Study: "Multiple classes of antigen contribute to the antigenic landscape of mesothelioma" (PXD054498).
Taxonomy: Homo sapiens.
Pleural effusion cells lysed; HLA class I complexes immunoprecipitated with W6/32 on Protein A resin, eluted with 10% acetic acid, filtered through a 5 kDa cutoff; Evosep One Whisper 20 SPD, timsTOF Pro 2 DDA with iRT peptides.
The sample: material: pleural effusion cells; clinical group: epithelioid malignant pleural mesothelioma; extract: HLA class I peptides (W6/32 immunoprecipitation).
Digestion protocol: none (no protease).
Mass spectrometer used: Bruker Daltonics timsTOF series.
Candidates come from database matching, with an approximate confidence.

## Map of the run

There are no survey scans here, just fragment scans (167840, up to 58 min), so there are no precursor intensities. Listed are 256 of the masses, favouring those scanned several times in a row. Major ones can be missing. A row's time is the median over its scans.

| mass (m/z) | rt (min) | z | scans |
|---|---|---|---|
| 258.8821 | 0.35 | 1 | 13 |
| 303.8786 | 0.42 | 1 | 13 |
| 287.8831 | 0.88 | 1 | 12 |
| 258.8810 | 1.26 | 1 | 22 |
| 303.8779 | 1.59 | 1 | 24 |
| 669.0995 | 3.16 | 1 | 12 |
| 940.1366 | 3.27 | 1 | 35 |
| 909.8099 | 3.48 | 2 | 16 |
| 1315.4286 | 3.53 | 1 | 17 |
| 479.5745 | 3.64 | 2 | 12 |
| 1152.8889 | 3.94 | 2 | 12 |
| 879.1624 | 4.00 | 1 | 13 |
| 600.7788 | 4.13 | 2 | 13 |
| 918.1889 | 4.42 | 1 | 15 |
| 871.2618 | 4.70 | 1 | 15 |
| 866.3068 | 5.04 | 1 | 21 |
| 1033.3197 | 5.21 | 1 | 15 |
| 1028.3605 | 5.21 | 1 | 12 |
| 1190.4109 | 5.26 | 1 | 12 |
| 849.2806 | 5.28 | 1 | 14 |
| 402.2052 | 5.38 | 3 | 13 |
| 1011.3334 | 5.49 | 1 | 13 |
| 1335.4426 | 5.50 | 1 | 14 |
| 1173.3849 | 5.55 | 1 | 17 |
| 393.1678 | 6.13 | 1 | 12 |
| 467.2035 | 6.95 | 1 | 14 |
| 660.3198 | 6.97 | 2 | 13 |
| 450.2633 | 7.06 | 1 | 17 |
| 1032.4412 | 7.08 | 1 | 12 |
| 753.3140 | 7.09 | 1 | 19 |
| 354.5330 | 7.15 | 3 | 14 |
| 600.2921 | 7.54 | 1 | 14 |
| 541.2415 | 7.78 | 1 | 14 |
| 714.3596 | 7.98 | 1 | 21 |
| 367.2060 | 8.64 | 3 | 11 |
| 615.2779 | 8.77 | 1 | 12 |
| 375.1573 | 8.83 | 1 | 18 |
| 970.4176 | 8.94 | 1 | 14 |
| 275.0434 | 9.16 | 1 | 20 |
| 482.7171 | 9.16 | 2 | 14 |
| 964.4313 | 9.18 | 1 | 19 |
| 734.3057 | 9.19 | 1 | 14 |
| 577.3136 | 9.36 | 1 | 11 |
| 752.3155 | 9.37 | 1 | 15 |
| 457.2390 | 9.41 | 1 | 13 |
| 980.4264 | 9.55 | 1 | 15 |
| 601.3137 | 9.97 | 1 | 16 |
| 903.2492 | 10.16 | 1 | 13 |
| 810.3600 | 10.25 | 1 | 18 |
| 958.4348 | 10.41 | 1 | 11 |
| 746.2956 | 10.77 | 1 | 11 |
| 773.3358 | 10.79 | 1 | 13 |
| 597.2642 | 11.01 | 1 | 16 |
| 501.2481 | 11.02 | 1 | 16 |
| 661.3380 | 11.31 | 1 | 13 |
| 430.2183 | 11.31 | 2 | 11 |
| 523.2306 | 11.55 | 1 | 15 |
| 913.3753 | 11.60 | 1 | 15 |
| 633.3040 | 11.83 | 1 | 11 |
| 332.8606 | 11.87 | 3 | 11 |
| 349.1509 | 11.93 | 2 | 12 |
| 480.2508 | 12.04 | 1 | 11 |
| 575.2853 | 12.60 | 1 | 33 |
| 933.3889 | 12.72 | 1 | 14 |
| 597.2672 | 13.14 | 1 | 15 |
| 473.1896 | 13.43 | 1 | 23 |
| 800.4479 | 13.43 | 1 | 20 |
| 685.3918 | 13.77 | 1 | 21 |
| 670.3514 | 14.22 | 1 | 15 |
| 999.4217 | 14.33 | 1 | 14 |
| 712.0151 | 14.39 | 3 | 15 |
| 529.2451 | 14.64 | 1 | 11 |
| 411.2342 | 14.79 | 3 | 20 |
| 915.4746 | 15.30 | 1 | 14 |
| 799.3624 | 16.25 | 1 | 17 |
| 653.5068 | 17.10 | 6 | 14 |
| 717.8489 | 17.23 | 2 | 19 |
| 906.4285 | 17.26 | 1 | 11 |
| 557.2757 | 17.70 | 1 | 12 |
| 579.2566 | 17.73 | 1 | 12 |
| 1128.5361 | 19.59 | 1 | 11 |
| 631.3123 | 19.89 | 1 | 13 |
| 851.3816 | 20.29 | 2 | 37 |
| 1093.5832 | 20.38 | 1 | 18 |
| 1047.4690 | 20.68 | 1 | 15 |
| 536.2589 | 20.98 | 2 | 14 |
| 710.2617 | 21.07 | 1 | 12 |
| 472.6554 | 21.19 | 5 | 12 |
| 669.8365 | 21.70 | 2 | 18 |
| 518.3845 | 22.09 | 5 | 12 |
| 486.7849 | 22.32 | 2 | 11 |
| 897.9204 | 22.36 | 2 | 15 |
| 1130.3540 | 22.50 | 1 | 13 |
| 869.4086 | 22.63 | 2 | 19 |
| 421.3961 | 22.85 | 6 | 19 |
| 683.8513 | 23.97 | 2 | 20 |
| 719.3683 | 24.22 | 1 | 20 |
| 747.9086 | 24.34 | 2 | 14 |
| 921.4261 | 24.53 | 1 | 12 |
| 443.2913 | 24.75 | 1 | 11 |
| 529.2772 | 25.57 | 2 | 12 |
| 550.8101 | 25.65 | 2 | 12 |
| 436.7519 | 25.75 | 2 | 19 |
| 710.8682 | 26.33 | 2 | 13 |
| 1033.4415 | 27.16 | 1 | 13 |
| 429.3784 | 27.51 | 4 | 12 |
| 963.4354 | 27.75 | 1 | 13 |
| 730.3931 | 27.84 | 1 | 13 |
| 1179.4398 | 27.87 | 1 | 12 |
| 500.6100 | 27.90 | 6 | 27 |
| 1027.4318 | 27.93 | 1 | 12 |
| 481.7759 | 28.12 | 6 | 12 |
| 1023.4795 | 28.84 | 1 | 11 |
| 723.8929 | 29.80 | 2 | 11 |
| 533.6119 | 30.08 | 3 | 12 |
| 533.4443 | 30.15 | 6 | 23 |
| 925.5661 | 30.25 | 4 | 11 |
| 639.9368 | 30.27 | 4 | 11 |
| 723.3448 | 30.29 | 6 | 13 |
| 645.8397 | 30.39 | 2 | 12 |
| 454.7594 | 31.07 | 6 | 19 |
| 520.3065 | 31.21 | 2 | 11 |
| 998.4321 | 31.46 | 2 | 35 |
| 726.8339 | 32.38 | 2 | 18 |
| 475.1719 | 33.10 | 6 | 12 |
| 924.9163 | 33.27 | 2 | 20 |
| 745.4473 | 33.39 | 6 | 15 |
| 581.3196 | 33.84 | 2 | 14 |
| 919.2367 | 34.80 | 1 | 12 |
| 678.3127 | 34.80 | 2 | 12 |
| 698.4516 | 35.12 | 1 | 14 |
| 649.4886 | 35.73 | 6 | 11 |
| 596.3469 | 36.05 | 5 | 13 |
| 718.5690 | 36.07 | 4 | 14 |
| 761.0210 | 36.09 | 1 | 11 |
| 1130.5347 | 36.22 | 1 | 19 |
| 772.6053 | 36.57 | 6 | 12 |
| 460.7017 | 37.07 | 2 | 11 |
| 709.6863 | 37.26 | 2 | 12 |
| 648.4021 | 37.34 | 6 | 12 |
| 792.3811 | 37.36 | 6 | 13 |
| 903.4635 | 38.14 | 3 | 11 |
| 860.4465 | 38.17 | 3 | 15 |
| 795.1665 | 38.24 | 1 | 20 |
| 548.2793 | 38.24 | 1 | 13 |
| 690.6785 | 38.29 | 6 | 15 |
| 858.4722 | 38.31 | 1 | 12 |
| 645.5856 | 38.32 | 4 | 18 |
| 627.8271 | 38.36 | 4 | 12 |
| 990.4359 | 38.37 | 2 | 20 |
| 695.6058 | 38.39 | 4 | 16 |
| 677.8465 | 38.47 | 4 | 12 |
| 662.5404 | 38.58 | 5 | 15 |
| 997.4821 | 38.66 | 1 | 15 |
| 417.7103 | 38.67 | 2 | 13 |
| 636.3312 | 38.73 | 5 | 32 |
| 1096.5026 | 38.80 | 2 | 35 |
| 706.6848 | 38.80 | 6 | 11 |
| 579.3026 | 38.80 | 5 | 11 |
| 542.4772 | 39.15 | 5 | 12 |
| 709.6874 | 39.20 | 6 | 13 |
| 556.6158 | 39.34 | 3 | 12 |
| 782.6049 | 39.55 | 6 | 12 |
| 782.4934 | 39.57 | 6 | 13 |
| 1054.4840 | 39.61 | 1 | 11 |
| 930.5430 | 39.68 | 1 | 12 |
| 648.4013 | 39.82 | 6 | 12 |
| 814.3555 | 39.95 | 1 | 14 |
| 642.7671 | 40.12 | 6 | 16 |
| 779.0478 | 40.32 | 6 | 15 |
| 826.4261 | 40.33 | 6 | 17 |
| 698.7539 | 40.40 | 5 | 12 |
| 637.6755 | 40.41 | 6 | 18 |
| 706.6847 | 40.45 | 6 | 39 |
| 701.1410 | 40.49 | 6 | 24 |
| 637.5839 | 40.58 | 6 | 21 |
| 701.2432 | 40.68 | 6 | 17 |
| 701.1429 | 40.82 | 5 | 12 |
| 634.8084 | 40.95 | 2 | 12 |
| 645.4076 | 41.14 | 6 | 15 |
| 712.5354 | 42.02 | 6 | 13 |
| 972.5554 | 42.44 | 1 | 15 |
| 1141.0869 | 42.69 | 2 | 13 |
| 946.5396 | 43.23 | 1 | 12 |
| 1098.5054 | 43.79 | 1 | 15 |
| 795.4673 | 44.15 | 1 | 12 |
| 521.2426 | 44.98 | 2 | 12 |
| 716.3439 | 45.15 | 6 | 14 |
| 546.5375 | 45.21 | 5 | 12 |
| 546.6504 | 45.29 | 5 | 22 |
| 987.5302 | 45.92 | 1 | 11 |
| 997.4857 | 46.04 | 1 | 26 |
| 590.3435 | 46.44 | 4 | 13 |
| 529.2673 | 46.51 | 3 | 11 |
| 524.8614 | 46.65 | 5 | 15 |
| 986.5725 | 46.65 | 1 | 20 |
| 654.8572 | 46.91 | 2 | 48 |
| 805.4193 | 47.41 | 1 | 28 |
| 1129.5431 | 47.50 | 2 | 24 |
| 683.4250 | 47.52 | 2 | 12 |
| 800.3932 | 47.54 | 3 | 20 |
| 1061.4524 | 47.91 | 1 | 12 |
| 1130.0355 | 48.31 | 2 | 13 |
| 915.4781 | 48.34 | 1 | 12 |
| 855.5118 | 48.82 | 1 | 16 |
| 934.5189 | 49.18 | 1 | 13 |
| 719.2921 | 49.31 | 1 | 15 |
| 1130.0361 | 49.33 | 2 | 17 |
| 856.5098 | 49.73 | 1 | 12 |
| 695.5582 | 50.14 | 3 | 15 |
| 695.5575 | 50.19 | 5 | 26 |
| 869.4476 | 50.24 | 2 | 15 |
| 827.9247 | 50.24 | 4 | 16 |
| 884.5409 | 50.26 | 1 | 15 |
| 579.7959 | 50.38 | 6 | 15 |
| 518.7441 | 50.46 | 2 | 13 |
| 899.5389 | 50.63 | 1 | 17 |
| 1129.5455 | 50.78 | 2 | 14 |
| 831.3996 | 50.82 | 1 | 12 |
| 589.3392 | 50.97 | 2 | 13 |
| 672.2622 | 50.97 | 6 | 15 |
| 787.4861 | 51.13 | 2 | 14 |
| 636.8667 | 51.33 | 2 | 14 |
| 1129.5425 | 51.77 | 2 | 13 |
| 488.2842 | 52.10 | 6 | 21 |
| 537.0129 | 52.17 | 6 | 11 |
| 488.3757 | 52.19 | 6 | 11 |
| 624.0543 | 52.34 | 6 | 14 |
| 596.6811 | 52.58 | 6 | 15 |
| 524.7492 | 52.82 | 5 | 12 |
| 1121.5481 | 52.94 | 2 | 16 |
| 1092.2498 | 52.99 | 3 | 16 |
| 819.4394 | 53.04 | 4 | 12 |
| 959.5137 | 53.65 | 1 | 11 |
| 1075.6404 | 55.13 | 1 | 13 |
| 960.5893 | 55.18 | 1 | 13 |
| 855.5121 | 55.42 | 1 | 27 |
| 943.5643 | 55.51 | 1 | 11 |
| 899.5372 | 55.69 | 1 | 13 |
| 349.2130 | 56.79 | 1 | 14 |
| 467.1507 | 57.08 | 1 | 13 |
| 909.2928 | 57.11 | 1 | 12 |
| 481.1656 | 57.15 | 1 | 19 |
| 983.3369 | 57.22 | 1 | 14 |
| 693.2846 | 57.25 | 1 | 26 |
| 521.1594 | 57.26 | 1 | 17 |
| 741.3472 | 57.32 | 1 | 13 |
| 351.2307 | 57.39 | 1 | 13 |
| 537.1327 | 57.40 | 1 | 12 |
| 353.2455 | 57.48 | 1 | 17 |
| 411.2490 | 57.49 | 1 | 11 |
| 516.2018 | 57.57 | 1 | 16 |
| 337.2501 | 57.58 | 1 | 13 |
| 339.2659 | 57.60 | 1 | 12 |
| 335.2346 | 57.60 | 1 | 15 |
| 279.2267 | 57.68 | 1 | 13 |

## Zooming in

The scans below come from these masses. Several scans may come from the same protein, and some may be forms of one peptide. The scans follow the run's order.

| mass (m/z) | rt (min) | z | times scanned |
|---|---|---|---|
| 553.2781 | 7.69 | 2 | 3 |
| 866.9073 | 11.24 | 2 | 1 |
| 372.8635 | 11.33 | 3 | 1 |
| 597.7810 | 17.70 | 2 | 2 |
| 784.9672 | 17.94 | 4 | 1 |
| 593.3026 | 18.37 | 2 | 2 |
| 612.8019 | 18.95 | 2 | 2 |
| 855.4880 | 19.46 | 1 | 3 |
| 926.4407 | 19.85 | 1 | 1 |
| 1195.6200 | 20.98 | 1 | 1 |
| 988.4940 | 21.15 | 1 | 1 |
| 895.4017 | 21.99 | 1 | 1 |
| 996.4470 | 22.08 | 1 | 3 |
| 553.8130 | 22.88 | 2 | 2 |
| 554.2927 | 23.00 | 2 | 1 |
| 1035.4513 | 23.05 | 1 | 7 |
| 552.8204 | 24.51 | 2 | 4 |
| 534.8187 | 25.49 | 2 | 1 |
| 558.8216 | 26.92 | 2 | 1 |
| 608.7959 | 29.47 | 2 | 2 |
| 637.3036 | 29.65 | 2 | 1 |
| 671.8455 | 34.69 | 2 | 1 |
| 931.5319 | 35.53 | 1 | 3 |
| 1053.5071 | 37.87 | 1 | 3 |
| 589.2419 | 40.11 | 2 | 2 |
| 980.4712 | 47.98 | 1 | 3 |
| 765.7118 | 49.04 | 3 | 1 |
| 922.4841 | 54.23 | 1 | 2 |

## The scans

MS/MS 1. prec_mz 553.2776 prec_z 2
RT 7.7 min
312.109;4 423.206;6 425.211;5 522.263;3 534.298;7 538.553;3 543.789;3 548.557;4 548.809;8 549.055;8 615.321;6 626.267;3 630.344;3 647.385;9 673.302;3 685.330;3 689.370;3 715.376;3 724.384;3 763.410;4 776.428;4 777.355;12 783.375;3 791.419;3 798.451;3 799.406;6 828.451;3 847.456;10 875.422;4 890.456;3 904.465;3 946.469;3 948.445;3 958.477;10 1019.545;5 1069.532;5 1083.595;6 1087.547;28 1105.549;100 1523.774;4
Best candidate: EEAELQKMK
Probability correct: 90%
Protein: Epithelial-stromal interaction protein 1 (EPSTI1, Q96J88)
Interpreted peaks: 312.109 -> b3-H2O, 534.298 -> y4, 630.344 -> y5-NH3, 647.385 -> y5, 776.428 -> y6, 847.456 -> y7, 958.477 -> y8-H2O, 1105.549 -> parent

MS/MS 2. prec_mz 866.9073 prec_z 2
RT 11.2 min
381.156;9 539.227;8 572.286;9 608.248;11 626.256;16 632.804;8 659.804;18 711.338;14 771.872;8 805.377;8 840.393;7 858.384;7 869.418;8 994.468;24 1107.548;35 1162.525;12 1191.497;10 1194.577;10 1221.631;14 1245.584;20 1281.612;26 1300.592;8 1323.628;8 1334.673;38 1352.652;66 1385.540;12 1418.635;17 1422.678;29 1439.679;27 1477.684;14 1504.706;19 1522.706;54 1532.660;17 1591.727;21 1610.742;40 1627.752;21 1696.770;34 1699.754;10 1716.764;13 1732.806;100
Best candidate: SLNQQGAHSALSSASTSS
Probability correct: 99%
Protein: Matrin-3 (MATR3, P43243)
Interpreted peaks: 381.156 -> y4, 539.227 -> y6, 608.248 -> y7-H2O, 626.256 -> y7, 632.804 -> b13-NH3^2+, 711.338 -> b15-H2O^2+, 805.377 -> b17-H2O^2+, 858.384 -> parent-NH3^2+, 994.468 -> b10, 1107.548 -> b11, 1162.525 -> y13, 1194.577 -> b12, 1281.612 -> b13, 1352.652 -> b14, 1418.635 -> y15, 1439.679 -> b15, 1522.706 -> b16-H2O, 1532.660 -> y16, 1610.742 -> b17-NH3, 1627.752 -> b17, 1732.806 -> parent

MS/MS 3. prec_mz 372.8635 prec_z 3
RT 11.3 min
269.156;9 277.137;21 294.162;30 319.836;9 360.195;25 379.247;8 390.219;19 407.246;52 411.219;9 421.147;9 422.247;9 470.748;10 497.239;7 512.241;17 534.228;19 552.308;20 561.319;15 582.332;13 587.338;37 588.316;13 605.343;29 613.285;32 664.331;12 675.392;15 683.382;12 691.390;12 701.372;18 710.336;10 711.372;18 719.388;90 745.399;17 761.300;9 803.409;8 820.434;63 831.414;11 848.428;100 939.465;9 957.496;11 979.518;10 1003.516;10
Best candidate: HRIPTNEHL
Probability correct: 99%
Protein: Transformation/transcription domain-associated protein (TRRAP, Q9Y4A5)
Interpreted peaks: 269.156 -> y2, 277.137 -> b2-NH3, 294.162 -> b2, 360.195 -> b6^2+, 379.247 -> a3, 390.219 -> b3-NH3, 407.246 -> b3, 512.241 -> y4, 587.338 -> b5-H2O, 588.316 -> b5-NH3, 605.343 -> b5, 613.285 -> y5, 691.390 -> a6, 701.372 -> b6-H2O, 710.336 -> y6, 719.388 -> b6, 820.434 -> a7, 848.428 -> b7, 979.518 -> y8

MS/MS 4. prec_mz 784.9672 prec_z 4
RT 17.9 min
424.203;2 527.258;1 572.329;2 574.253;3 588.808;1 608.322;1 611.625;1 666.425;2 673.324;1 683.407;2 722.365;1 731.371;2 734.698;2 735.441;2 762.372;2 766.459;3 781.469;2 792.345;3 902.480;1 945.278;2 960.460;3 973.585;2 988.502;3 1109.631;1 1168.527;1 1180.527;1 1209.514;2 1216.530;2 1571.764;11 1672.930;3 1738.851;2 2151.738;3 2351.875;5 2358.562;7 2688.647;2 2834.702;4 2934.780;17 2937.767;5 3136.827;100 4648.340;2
Best candidate: no reliable match

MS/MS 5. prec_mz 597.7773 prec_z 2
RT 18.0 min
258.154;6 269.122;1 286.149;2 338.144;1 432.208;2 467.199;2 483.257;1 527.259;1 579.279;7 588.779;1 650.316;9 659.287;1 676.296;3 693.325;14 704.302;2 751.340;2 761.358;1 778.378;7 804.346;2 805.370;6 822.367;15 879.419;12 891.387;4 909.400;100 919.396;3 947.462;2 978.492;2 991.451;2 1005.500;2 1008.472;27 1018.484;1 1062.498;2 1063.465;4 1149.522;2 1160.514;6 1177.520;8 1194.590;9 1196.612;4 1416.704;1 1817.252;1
Best candidate: WVSENFQER
Probability correct: 99%
Protein: Transformation/transcription domain-associated protein (TRRAP, Q9Y4A5)
Interpreted peaks: 258.154 -> a2, 286.149 -> b2, 432.208 -> y3, 579.279 -> y4, 588.779 -> parent-H2O^2+, 676.296 -> y5-NH3, 693.325 -> y5, 804.346 -> y6-H2O, 822.367 -> y6, 891.387 -> b7, 909.400 -> y7, 991.451 -> y8-NH3, 1008.472 -> y8

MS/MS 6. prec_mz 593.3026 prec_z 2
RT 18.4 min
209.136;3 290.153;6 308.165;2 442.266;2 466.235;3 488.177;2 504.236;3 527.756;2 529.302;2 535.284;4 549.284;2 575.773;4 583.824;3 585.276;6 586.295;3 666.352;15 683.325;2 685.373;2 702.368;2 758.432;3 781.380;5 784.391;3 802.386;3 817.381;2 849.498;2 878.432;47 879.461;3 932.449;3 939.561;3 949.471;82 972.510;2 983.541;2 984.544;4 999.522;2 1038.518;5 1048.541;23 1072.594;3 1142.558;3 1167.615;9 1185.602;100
Best candidate: HVAPDSIRGSF
Probability correct: 99%
Protein: Nucleoside diphosphate kinase 6 (NME6, O75414)
Interpreted peaks: 209.136 -> a2, 308.165 -> b3, 466.235 -> y4, 666.352 -> y6, 781.380 -> y7, 878.432 -> y8, 932.449 -> y9-NH3, 949.471 -> y9, 1048.541 -> y10, 1185.602 -> parent

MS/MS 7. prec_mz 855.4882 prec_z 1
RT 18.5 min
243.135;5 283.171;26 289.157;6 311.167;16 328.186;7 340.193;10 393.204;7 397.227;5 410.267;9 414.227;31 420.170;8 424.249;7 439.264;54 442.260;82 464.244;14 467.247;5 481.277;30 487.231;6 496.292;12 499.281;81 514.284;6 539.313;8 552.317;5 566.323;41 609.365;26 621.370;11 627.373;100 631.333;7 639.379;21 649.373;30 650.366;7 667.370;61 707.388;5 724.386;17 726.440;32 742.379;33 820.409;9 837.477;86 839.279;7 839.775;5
Best candidate: EVKGPGVGL
Probability correct: 95%
Protein: Acyl-coenzyme A thioesterase 1 (ACOT1, Q86TX2) (or a close relative)
Interpreted peaks: 283.171 -> int. KGP, 311.167 -> int. GPGV, 340.193 -> int. KGPG, 414.227 -> b4, 442.260 -> y5, 499.281 -> y6, 627.373 -> y7, 639.379 -> a7, 667.370 -> b7, 724.386 -> b8, 726.440 -> y8, 837.477 -> parent-H2O

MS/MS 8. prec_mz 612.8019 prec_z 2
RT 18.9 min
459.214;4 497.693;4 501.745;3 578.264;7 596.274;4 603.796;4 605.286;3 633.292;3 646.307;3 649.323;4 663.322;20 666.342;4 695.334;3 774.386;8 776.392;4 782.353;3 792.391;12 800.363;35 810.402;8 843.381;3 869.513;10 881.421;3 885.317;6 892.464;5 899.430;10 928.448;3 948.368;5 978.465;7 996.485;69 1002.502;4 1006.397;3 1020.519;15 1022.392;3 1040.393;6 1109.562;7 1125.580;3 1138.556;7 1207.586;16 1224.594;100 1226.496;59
Best candidate: DLPVHSNKEW
Probability correct: 99%
Protein: Matrin-3 (MATR3, P43243)
Interpreted peaks: 459.214 -> int. SNKE, 501.745 -> b9-H2O^2+, 603.796 -> parent-H2O^2+, 649.323 -> b6, 782.353 -> y6-H2O, 800.363 -> y6, 881.421 -> y7-H2O, 899.430 -> y7, 978.465 -> y8-H2O, 996.485 -> y8, 1002.502 -> b9-H2O, 1020.519 -> b9, 1109.562 -> y9, 1224.594 -> parent

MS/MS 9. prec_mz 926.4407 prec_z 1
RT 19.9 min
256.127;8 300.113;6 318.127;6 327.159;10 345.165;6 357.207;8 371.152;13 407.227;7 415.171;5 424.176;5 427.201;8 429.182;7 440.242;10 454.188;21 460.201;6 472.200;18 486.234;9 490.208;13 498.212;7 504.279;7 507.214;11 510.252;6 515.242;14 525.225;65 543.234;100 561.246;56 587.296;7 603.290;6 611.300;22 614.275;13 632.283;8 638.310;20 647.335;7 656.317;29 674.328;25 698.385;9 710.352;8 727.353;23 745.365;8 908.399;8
Best candidate: SETATAIAY
Probability correct: 99%
Protein: Transformation/transcription domain-associated protein (TRRAP, Q9Y4A5)
Interpreted peaks: 318.127 -> b3, 357.207 -> int. ATAI, 371.152 -> b4-H2O, 472.200 -> b5-H2O, 490.208 -> b5, 543.234 -> b6-H2O, 561.246 -> b6, 656.317 -> b7-H2O, 674.328 -> b7, 727.353 -> b8-H2O, 745.365 -> b8

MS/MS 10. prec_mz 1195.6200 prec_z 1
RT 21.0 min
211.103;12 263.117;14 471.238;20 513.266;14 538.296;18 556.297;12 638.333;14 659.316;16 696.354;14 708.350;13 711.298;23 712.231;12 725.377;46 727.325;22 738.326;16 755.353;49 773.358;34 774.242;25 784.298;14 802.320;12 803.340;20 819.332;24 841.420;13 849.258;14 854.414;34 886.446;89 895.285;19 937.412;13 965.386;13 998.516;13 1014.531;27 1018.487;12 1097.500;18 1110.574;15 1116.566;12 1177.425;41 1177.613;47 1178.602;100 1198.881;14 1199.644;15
Best candidate: EVIESTNLKY
Probability correct: 99%
Protein: Transformation/transcription domain-associated protein (TRRAP, Q9Y4A5)
Interpreted peaks: 471.238 -> b4, 659.316 -> b6, 708.350 -> y6-NH3, 725.377 -> y6, 755.353 -> b7-H2O, 773.358 -> b7, 854.414 -> y7, 886.446 -> b8, 1014.531 -> b9

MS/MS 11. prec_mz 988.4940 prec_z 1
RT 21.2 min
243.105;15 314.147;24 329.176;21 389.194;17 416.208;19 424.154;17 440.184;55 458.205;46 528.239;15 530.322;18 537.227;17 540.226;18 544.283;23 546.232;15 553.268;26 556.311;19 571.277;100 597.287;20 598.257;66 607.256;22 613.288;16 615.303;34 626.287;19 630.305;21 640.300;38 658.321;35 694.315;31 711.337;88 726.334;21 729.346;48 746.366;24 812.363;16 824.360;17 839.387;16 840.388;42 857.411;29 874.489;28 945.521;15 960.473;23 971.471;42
Best candidate: NQSQLSAQL
Probability correct: 95%
Protein: Thymocyte selection-associated high mobility group box protein TOX (TOX, O94900) (or a close relative)
Interpreted peaks: 243.105 -> b2, 329.176 -> int. SQL, 416.208 -> int. SQLS, 440.184 -> b4-H2O, 458.205 -> b4, 553.268 -> b5-H2O, 571.277 -> b5, 640.300 -> b6-H2O, 658.321 -> b6, 711.337 -> b7-H2O, 729.346 -> b7, 839.387 -> b8-H2O, 840.388 -> b8-NH3, 857.411 -> b8, 874.489 -> y8, 971.471 -> parent-NH3

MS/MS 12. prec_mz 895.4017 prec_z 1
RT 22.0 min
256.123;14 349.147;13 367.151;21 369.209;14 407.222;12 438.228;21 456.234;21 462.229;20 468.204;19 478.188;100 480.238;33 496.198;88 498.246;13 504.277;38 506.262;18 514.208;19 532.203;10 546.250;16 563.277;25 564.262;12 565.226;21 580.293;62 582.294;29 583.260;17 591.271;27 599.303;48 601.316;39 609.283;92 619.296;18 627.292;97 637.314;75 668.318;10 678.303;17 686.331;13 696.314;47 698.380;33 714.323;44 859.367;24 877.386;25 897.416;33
Best candidate: EEGPTLSY
Probability correct: 99%
Protein: Matrin-3 (MATR3, P43243)
Interpreted peaks: 256.123 -> int. GPT, 369.209 -> int. GPTL, 496.198 -> b5-H2O, 514.208 -> b5, 580.293 -> y5, 599.303 -> a6, 609.283 -> b6-H2O, 619.296 -> y6-H2O, 627.292 -> b6, 637.314 -> y6, 686.331 -> a7, 696.314 -> b7-H2O, 714.323 -> b7, 877.386 -> parent-H2O

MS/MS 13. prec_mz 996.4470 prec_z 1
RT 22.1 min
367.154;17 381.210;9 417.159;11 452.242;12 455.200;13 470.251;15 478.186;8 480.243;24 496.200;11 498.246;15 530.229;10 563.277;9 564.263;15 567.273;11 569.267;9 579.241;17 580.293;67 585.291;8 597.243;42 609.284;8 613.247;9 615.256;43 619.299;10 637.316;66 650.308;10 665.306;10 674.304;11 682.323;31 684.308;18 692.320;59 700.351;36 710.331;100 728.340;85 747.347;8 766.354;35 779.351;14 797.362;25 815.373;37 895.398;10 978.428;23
Against scan 12, the neutral mass is about 101.05 Da heavier. Shared peaks include scan 12's y5 and y6. Shifted by that mass: that scan's b5 to 615.256 (b6 here), b6 to 728.340 (b7 here), b7 to 815.373 (b8 here).
Best candidate: TEEGPTLSY
Probability correct: 99%
Protein: Matrin-3 (MATR3, P43243)
Interpreted peaks: 417.159 -> b4, 496.200 -> b5-H2O, 580.293 -> y5, 597.243 -> b6-H2O, 615.256 -> b6, 619.299 -> y6-H2O, 637.316 -> y6, 700.351 -> a7, 710.331 -> b7-H2O, 728.340 -> b7, 766.354 -> y7, 797.362 -> b8-H2O, 815.373 -> b8, 895.398 -> y8, 978.428 -> parent-H2O

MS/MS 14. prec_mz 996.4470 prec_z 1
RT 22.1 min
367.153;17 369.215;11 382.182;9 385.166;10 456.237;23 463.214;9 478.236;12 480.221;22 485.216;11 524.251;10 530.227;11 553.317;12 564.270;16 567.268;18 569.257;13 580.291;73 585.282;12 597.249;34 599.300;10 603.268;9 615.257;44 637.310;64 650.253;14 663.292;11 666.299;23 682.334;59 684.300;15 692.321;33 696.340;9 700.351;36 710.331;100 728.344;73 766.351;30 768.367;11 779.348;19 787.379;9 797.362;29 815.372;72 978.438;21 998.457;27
Same precursor as scan 13 and at about the same time. The peaks in common include scan 13's b6, b7, b8, y5, y6 and y7.
Best candidate: TEEGPTLSY
Probability correct: 99%
Protein: Matrin-3 (MATR3, P43243)
Interpreted peaks: 369.215 -> int. GPTL, 385.166 -> int. EGPT, 580.291 -> y5, 597.249 -> b6-H2O, 615.257 -> b6, 637.310 -> y6, 700.351 -> a7, 710.331 -> b7-H2O, 728.344 -> b7, 766.351 -> y7, 787.379 -> a8, 797.362 -> b8-H2O, 815.372 -> b8, 978.438 -> parent-H2O

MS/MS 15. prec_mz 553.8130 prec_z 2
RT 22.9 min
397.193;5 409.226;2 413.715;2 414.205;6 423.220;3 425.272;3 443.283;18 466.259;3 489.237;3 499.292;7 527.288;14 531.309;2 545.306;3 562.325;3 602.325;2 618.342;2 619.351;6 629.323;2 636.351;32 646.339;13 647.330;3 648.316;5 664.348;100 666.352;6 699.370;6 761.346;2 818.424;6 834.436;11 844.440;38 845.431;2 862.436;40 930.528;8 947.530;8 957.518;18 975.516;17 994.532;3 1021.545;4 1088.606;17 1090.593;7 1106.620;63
Best candidate: QRELHPTLL
Probability correct: 99%
Protein: Transformation/transcription domain-associated protein (TRRAP, Q9Y4A5)
Interpreted peaks: 414.205 -> b3, 423.220 -> b7-NH3^2+, 425.272 -> y4-H2O, 443.283 -> y4, 499.292 -> a4, 527.288 -> b4, 545.306 -> parent-NH3^2+, 562.325 -> y5-H2O, 636.351 -> a5, 646.339 -> b5-H2O, 647.330 -> b5-NH3, 664.348 -> b5, 844.440 -> b7-H2O, 845.431 -> b7-NH3, 862.436 -> b7, 947.530 -> a8, 957.518 -> b8-H2O, 975.516 -> b8, 1106.620 -> parent

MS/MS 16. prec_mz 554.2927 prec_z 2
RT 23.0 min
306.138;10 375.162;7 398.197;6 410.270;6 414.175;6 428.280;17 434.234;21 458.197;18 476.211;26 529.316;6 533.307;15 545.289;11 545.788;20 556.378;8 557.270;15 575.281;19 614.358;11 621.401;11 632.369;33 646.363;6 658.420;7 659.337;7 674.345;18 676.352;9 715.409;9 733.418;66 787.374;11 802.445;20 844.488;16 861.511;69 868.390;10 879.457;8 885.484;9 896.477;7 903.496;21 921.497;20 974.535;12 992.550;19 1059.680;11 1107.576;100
Best candidate: DMKTVVKTW
Probability correct: 99%
Protein: Transformation/transcription domain-associated protein (TRRAP, Q9Y4A5)
Interpreted peaks: 306.138 -> y2, 375.162 -> b3, 428.280 -> int. KTVV, 434.234 -> y3, 458.197 -> b4-H2O, 476.211 -> b4, 533.307 -> y4, 545.289 -> parent-H2O^2+, 545.788 -> parent-NH3^2+, 557.270 -> b5-H2O, 575.281 -> b5, 614.358 -> y5-H2O, 632.369 -> y5, 674.345 -> b6, 715.409 -> y6-H2O, 733.418 -> y6, 802.445 -> b7, 844.488 -> y7-NH3, 861.511 -> y7, 885.484 -> b8-H2O, 903.496 -> b8, 974.535 -> y8-H2O, 992.550 -> y8, 1107.576 -> parent

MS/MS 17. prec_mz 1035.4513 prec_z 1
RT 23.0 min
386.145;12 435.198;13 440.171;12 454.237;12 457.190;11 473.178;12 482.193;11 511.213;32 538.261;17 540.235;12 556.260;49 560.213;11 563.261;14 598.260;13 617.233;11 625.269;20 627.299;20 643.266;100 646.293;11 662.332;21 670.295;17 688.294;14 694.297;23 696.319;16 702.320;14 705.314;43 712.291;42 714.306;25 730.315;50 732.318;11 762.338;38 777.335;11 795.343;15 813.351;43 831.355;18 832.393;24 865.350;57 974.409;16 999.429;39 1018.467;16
Best candidate: AVCGPQSSTW
Probability correct: 99%
Protein: Epithelial-stromal interaction protein 1 (EPSTI1, Q96J88)
Interpreted peaks: 386.145 -> int. CGPQ, 556.260 -> b6, 625.269 -> b7-H2O, 643.266 -> b7, 688.294 -> y6-NH3, 702.320 -> a8, 705.314 -> y6, 712.291 -> b8-H2O, 730.315 -> b8, 762.338 -> y7, 813.351 -> b9-H2O, 831.355 -> b9, 865.350 -> y8

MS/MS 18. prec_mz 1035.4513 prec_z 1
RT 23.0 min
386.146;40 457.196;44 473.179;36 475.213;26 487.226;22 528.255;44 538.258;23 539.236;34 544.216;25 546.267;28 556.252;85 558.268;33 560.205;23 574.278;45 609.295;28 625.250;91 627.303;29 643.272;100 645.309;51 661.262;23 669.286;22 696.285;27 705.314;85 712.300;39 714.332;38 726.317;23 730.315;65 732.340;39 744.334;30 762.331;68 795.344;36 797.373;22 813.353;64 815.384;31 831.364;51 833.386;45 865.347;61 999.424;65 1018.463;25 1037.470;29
Same precursor as scan 17 and at about the same time. Recurring here: that scan's b6, b8, b9, y6, y7 and y8.
Best candidate: AVCGPQSSTW
Probability correct: 99%
Protein: Epithelial-stromal interaction protein 1 (EPSTI1, Q96J88)
Interpreted peaks: 386.146 -> int. CGPQ, 528.255 -> a6, 556.252 -> b6, 705.314 -> y6, 712.300 -> b8-H2O, 730.315 -> b8, 744.334 -> y7-H2O, 762.331 -> y7, 813.353 -> b9-H2O, 831.364 -> b9, 865.347 -> y8

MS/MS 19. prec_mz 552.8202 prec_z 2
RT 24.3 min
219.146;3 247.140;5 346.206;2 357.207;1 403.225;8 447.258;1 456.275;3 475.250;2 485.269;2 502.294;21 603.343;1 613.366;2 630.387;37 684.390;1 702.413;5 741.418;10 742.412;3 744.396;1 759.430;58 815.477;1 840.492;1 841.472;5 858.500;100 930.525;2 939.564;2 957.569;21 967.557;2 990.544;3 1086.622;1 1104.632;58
Best candidate: FVVEKVLDR
Probability correct: 99%
Protein: Chromobox protein homolog 3 (CBX3, Q13185)
Interpreted peaks: 219.146 -> a2, 247.140 -> b2, 346.206 -> b3, 357.207 -> int. VEK, 403.225 -> y3, 447.258 -> a4, 456.275 -> int. VVEK, 475.250 -> b4, 485.269 -> y4-NH3, 502.294 -> y4, 603.343 -> b5, 613.366 -> y5-NH3, 630.387 -> y5, 702.413 -> b6, 741.418 -> y6-H2O, 742.412 -> y6-NH3, 759.430 -> y6, 840.492 -> y7-H2O, 841.472 -> y7-NH3, 858.500 -> y7, 930.525 -> b8, 939.564 -> y8-H2O, 957.569 -> y8, 1104.632 -> parent

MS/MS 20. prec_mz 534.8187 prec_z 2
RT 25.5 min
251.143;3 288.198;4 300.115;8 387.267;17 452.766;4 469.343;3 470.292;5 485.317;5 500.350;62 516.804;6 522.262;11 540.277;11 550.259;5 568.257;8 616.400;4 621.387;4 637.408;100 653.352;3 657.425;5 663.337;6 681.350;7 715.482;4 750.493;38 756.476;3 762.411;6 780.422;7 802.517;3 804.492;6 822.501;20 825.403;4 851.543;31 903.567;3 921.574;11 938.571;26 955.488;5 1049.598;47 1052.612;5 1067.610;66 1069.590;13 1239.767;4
Best candidate: FVKKLVSTF
Probability correct: 90%
Protein: Transformation/transcription domain-associated protein (TRRAP, Q9Y4A5)
Interpreted peaks: 452.766 -> y8-NH3^2+, 485.317 -> b4-H2O, 715.482 -> b6, 802.517 -> b7, 804.492 -> y7-H2O, 822.501 -> y7, 903.567 -> b8, 921.574 -> y8

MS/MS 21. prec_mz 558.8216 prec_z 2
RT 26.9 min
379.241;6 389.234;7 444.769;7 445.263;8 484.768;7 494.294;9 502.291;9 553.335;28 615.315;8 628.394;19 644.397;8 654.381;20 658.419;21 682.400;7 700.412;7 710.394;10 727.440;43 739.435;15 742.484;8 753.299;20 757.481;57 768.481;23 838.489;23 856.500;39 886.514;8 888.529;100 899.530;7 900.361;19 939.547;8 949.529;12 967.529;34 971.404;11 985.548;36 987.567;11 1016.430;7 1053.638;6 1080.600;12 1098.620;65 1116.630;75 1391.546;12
Best candidate: EVMVRIKEL
Probability correct: 99%
Protein: Chromodomain Y-like protein (CDYL, Q9Y232)
Interpreted peaks: 379.241 -> y6^2+, 389.234 -> y3, 444.769 -> y7^2+, 484.768 -> b8-NH3^2+, 494.294 -> y8^2+, 615.315 -> b5, 658.419 -> y5, 710.394 -> b6-H2O, 757.481 -> y6, 838.489 -> b7-H2O, 856.500 -> b7, 888.529 -> y7, 967.529 -> b8-H2O, 985.548 -> b8, 987.567 -> y8, 1116.630 -> parent

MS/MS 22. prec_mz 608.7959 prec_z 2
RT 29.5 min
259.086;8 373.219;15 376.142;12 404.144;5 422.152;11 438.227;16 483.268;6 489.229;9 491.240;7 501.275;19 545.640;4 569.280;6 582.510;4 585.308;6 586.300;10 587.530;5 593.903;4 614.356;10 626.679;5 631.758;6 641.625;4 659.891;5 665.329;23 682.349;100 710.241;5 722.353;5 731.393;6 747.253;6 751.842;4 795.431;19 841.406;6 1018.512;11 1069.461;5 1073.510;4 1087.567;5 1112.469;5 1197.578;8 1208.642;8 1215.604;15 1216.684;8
Best candidate: EEYIPFKQY
Probability correct: 99%
Protein: Glutathione peroxidase 3 (GPX3, P22352)
Interpreted peaks: 259.086 -> b2, 373.219 -> int. PFK, 404.144 -> b3-H2O, 422.152 -> b3, 438.227 -> y3, 501.275 -> int. PFKQ, 585.308 -> y4, 665.329 -> y5-NH3, 682.349 -> y5, 795.431 -> y6, 1018.512 -> b8-NH3, 1087.567 -> y8

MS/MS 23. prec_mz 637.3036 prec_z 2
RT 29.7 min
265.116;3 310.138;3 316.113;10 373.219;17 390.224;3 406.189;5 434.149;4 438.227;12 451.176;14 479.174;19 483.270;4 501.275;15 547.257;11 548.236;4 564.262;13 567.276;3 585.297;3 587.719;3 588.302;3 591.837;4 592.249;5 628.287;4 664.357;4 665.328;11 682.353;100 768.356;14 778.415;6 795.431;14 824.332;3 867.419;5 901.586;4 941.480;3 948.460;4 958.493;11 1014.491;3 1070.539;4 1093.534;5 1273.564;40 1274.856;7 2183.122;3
Relative to scan 22, this peptide measures about 57.02 Da heavier. The peaks in common include scan 22's y3, y4, y5 and y6. Shifted by that mass: scan 22's b3 to 479.174 (b4 here).
Best candidate: GEEYIPFKQY
Probability correct: 99%
Protein: Glutathione peroxidase 3 (GPX3, P22352)
Interpreted peaks: 310.138 -> y2, 316.113 -> b3, 373.219 -> int. PFK, 406.189 -> int. EYI, 438.227 -> y3, 451.176 -> a4, 479.174 -> b4, 501.275 -> int. PFKQ, 564.262 -> a5, 585.297 -> y4, 592.249 -> b5, 628.287 -> parent-H2O^2+, 665.328 -> y5-NH3, 682.353 -> y5, 778.415 -> y6-NH3, 795.431 -> y6, 941.480 -> y7-NH3, 958.493 -> y7, 1070.539 -> y8-NH3

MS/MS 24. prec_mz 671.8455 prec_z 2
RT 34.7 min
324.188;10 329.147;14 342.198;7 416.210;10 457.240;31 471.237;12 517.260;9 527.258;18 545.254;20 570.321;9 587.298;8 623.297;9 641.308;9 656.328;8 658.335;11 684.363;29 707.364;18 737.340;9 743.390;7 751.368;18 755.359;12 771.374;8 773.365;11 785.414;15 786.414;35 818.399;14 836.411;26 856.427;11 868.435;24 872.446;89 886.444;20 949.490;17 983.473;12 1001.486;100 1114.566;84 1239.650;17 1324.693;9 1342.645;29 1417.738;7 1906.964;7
Against scan 10, this peptide measures about 147.06 Da heavier. Shared peaks include scan 10's b4, b7 and b8. Shifted by that mass: scan 10's y6 to 872.446 (y7 here), y7 to 1001.486 (y8 here).
Best candidate: EVIESTNLKYF
Probability correct: 99%
Protein: Transformation/transcription domain-associated protein (TRRAP, Q9Y4A5)
Interpreted peaks: 324.188 -> b3-H2O, 329.147 -> y2, 342.198 -> b3, 416.210 -> int. STNL, 457.240 -> y3, 471.237 -> b4, 570.321 -> y4, 641.308 -> b6-H2O, 684.363 -> y5, 755.359 -> b7-H2O, 773.365 -> b7, 785.414 -> y6, 868.435 -> b8-H2O, 872.446 -> y7, 886.444 -> b8, 983.473 -> y8-H2O, 1001.486 -> y8, 1114.566 -> y9

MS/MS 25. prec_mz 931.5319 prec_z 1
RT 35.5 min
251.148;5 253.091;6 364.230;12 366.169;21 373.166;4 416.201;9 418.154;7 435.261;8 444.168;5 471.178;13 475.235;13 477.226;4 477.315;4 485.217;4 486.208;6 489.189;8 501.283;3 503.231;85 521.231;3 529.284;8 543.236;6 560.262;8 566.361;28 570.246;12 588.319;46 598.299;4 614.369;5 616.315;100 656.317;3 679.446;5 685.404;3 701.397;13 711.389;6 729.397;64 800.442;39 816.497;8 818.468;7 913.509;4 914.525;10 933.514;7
Best candidate: DHIHIIAL
Probability correct: 99%
Protein: Ubiquitin thioesterase OTUB1 (OTUB1, Q96FW1)
Interpreted peaks: 251.148 -> int. HI, 253.091 -> b2, 364.230 -> int. IHI, 435.261 -> int. HIIA, 475.235 -> a4, 477.315 -> int. IHII, 485.217 -> b4-H2O, 501.283 -> int. HIHI, 503.231 -> b4, 566.361 -> y5, 588.319 -> a5, 598.299 -> b5-H2O, 616.315 -> b5, 679.446 -> y6, 701.397 -> a6, 711.389 -> b6-H2O, 729.397 -> b6, 800.442 -> b7, 816.497 -> y7, 913.509 -> parent-H2O

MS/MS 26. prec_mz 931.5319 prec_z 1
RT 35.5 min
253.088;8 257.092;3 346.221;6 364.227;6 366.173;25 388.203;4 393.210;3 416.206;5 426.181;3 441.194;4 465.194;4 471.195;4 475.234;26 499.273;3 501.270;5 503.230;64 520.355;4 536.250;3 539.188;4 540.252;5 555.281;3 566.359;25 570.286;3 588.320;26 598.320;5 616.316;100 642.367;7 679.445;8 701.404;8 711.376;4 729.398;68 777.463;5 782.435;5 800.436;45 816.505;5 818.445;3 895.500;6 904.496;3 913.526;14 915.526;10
The same precursor as scan 25 and at about the same time. Shared peaks include scan 25's b2, b4, b5, b6, b7, y5, y6 and y7.
Best candidate: DHIHIIAL
Probability correct: 99%
Protein: Ubiquitin thioesterase OTUB1 (OTUB1, Q96FW1)
Interpreted peaks: 253.088 -> b2, 364.227 -> int. IHI, 366.173 -> b3, 388.203 -> int. HIH, 475.234 -> a4, 503.230 -> b4, 566.359 -> y5, 588.320 -> a5, 616.316 -> b5, 679.445 -> y6, 701.404 -> a6, 711.376 -> b6-H2O, 729.398 -> b6, 782.435 -> b7-H2O, 800.436 -> b7, 816.505 -> y7, 913.526 -> parent-H2O

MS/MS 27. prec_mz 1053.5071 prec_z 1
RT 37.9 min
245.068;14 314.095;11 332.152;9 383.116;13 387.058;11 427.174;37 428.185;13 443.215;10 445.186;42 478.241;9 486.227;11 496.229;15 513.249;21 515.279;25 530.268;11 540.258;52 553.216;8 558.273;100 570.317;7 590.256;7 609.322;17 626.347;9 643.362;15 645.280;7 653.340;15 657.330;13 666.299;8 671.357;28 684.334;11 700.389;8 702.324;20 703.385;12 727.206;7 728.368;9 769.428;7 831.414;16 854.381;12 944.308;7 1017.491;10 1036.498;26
Best candidate: DESILIGSGY
Probability correct: 99%
Protein: Transformation/transcription domain-associated protein (TRRAP, Q9Y4A5)
Interpreted peaks: 245.068 -> b2, 445.186 -> b4, 478.241 -> y5-H2O, 496.229 -> y5, 530.268 -> a5, 540.258 -> b5-H2O, 558.273 -> b5, 609.322 -> y6, 643.362 -> a6, 653.340 -> b6-H2O, 671.357 -> b6, 728.368 -> b7, 854.381 -> b9-H2O, 1036.498 -> parent-NH3

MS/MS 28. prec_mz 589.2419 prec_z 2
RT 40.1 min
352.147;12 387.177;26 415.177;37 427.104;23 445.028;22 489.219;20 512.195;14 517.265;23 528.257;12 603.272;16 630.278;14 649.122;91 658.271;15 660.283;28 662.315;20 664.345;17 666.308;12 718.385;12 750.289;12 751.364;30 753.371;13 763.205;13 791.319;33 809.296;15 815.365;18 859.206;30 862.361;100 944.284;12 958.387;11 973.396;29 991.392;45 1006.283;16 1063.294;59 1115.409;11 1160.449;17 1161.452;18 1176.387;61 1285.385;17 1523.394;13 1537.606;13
Best candidate: WEAMGNHFW
Probability correct: 99%
Protein: Transformation/transcription domain-associated protein (TRRAP, Q9Y4A5)
Interpreted peaks: 387.177 -> b3, 489.219 -> y3, 603.272 -> y4, 660.283 -> y5, 791.319 -> y6, 809.296 -> b7-NH3, 862.361 -> y7, 973.396 -> b8, 991.392 -> y8

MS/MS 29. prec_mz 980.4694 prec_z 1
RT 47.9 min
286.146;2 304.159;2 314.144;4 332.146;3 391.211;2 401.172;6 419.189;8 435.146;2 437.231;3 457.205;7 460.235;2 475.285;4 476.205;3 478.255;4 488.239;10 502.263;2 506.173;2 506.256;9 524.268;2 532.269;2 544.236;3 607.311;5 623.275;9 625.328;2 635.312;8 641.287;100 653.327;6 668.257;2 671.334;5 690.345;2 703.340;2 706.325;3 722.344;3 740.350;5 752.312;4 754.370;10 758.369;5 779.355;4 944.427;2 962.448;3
Best candidate: EPIPSFSGF
Probability correct: 99%
Protein: Zinc finger protein 318 (ZNF318, Q5VUA4)
Interpreted peaks: 419.189 -> int. PSFS, 437.231 -> b4, 457.205 -> y4, 476.205 -> int. PSFSG, 506.256 -> b5-H2O, 524.268 -> b5, 544.236 -> y5, 623.275 -> y6-H2O, 641.287 -> y6, 653.327 -> b6-H2O, 671.334 -> b6, 740.350 -> b7-H2O, 754.370 -> y7, 758.369 -> b7, 962.448 -> parent-H2O

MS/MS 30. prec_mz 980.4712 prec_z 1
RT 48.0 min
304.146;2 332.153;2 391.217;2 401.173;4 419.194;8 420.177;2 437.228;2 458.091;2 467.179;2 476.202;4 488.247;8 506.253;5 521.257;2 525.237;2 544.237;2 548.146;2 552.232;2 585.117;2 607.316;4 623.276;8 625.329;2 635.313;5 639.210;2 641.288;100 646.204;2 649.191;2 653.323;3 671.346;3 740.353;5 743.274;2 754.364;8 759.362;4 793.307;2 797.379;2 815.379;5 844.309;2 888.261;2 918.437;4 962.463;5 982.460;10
The same precursor as scan 29 and at about the same time. The peaks in common include that scan's b4, b6, y5, y6 and y7.
Best candidate: EPIPSFSGF
Probability correct: 99%
Protein: Zinc finger protein 318 (ZNF318, Q5VUA4)
Interpreted peaks: 332.153 -> int. PSF, 419.194 -> int. PSFS, 437.228 -> b4, 476.202 -> int. PSFSG, 506.253 -> b5-H2O, 544.237 -> y5, 623.276 -> y6-H2O, 641.288 -> y6, 653.323 -> b6-H2O, 671.346 -> b6, 740.353 -> b7-H2O, 754.364 -> y7, 797.379 -> b8-H2O, 815.379 -> b8, 962.463 -> parent-H2O

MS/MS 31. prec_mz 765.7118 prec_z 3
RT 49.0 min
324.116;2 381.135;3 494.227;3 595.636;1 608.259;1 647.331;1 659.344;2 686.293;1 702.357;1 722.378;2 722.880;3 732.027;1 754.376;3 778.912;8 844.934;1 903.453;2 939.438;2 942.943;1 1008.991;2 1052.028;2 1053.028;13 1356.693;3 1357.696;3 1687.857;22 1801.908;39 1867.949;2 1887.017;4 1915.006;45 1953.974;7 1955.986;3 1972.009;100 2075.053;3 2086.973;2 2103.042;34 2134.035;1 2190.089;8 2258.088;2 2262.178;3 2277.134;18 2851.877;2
Best candidate: SLGRMNQGTARLASLMNLGMSS
Probability correct: 90%
Protein: Matrin-3 (MATR3, P43243)
Interpreted peaks: 324.116 -> y3, 381.135 -> y4, 494.227 -> y5, 608.259 -> y6, 659.344 -> b6, 722.378 -> b14^2+, 778.912 -> b15^2+, 939.438 -> y9, 1052.028 -> b20^2+, 1356.693 -> b13, 1357.696 -> b13 iso1, 1687.857 -> b16, 1801.908 -> b17, 1887.017 -> a18, 1915.006 -> b18, 1953.974 -> b19-H2O, 1972.009 -> b19, 2075.053 -> a20, 2103.042 -> b20, 2190.089 -> b21

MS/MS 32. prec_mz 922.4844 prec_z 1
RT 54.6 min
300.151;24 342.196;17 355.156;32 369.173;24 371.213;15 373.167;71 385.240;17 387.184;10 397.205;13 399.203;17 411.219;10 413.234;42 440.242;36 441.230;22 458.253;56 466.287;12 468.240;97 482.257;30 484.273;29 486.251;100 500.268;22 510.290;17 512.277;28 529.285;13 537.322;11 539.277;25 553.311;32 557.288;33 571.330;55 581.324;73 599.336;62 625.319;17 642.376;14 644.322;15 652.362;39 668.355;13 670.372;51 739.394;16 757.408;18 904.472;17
Best candidate: SVADLLASF
Probability correct: 99%
Protein: Ubiquitin thioesterase OTUB1 (OTUB1, Q96FW1)
Interpreted peaks: 300.151 -> int. ADL, 342.196 -> int. DLL, 355.156 -> b4-H2O, 373.167 -> b4, 385.240 -> int. LLAS, 413.234 -> int. ADLL, 458.253 -> a5, 468.240 -> b5-H2O, 486.251 -> b5, 581.324 -> b6-H2O, 599.336 -> b6, 642.376 -> a7, 652.362 -> b7-H2O, 670.372 -> b7, 739.394 -> b8-H2O, 757.408 -> b8, 904.472 -> parent-H2O

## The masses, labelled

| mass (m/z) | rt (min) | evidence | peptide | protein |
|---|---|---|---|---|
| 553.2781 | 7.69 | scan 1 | EEAELQKMK | EPSTI1 |
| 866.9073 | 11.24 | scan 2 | SLNQQGAHSALSSASTSS | MATR3 |
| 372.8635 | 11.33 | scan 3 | HRIPTNEHL | TRRAP |
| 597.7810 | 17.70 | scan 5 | WVSENFQER | TRRAP |
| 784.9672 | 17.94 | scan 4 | no label | - |
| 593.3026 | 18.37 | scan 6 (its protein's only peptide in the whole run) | HVAPDSIRGSF | NME6 (rests on one peptide) |
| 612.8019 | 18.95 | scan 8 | DLPVHSNKEW | MATR3 |
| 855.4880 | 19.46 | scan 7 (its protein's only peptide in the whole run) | EVKGPGVGL | ACOT1 (or a close relative) (rests on one peptide) |
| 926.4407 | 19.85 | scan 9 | SETATAIAY | TRRAP |
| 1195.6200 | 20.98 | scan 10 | EVIESTNLKY | TRRAP |
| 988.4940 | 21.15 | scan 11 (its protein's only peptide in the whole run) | NQSQLSAQL | TOX (or a close relative) (rests on one peptide) |
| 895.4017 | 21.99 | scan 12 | EEGPTLSY | MATR3 |
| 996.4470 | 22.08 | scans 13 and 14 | TEEGPTLSY | MATR3 |
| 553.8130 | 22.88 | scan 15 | QRELHPTLL | TRRAP |
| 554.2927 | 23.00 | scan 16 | DMKTVVKTW | TRRAP |
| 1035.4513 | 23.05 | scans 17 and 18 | AVCGPQSSTW | EPSTI1 |
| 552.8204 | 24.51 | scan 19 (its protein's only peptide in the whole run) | FVVEKVLDR | CBX3 (rests on one peptide) |
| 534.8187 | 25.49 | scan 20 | FVKKLVSTF | TRRAP |
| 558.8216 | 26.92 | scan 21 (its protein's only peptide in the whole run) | EVMVRIKEL | CDYL (rests on one peptide) |
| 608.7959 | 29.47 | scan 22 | EEYIPFKQY | GPX3 |
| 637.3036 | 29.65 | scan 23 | GEEYIPFKQY | GPX3 |
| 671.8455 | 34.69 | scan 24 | EVIESTNLKYF | TRRAP |
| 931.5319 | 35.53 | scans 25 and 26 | DHIHIIAL | OTUB1 |
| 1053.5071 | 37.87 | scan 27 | DESILIGSGY | TRRAP |
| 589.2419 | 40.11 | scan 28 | WEAMGNHFW | TRRAP |
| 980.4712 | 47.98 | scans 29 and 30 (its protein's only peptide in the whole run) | EPIPSFSGF | ZNF318 (rests on one peptide) |
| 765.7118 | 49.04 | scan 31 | SLGRMNQGTARLASLMNLGMSS | MATR3 |
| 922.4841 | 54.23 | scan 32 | SVADLLASF | OTUB1 |

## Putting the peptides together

- Scans 1, 17 and 18: 2 peptides of Epithelial-stromal interaction protein 1 (EPSTI1, Q96J88). These scans cover residues 149-157 and 210-219 of its 318 residues.
- Scans 2, 8, 12, 13, 14 and 31: 5 peptides of Matrin-3 (MATR3, P43243). These scans cover residues 41-80, 150-158 and 297-306 of its 847 residues.
- Scans 3, 5, 9, 10, 15, 16, 20, 24, 27 and 28: 10 peptides of Transformation/transcription domain-associated protein (TRRAP, Q9Y4A5). These scans cover residues 98-106, 356-365, 1671-1679, 2483-2491, 2772-2780, 2966-2974, 3103-3113, 3307-3315 and 3370-3378 of its 3859 residues.
- Scans 22 and 23: 2 peptides of Glutathione peroxidase 3 (GPX3, P22352). These scans cover residues 50-59 of its 226 residues.
- Scans 25, 26 and 32: 2 peptides of Ubiquitin thioesterase OTUB1 (OTUB1, Q96FW1). These scans cover residues 154-162 and 216-223 of its 271 residues.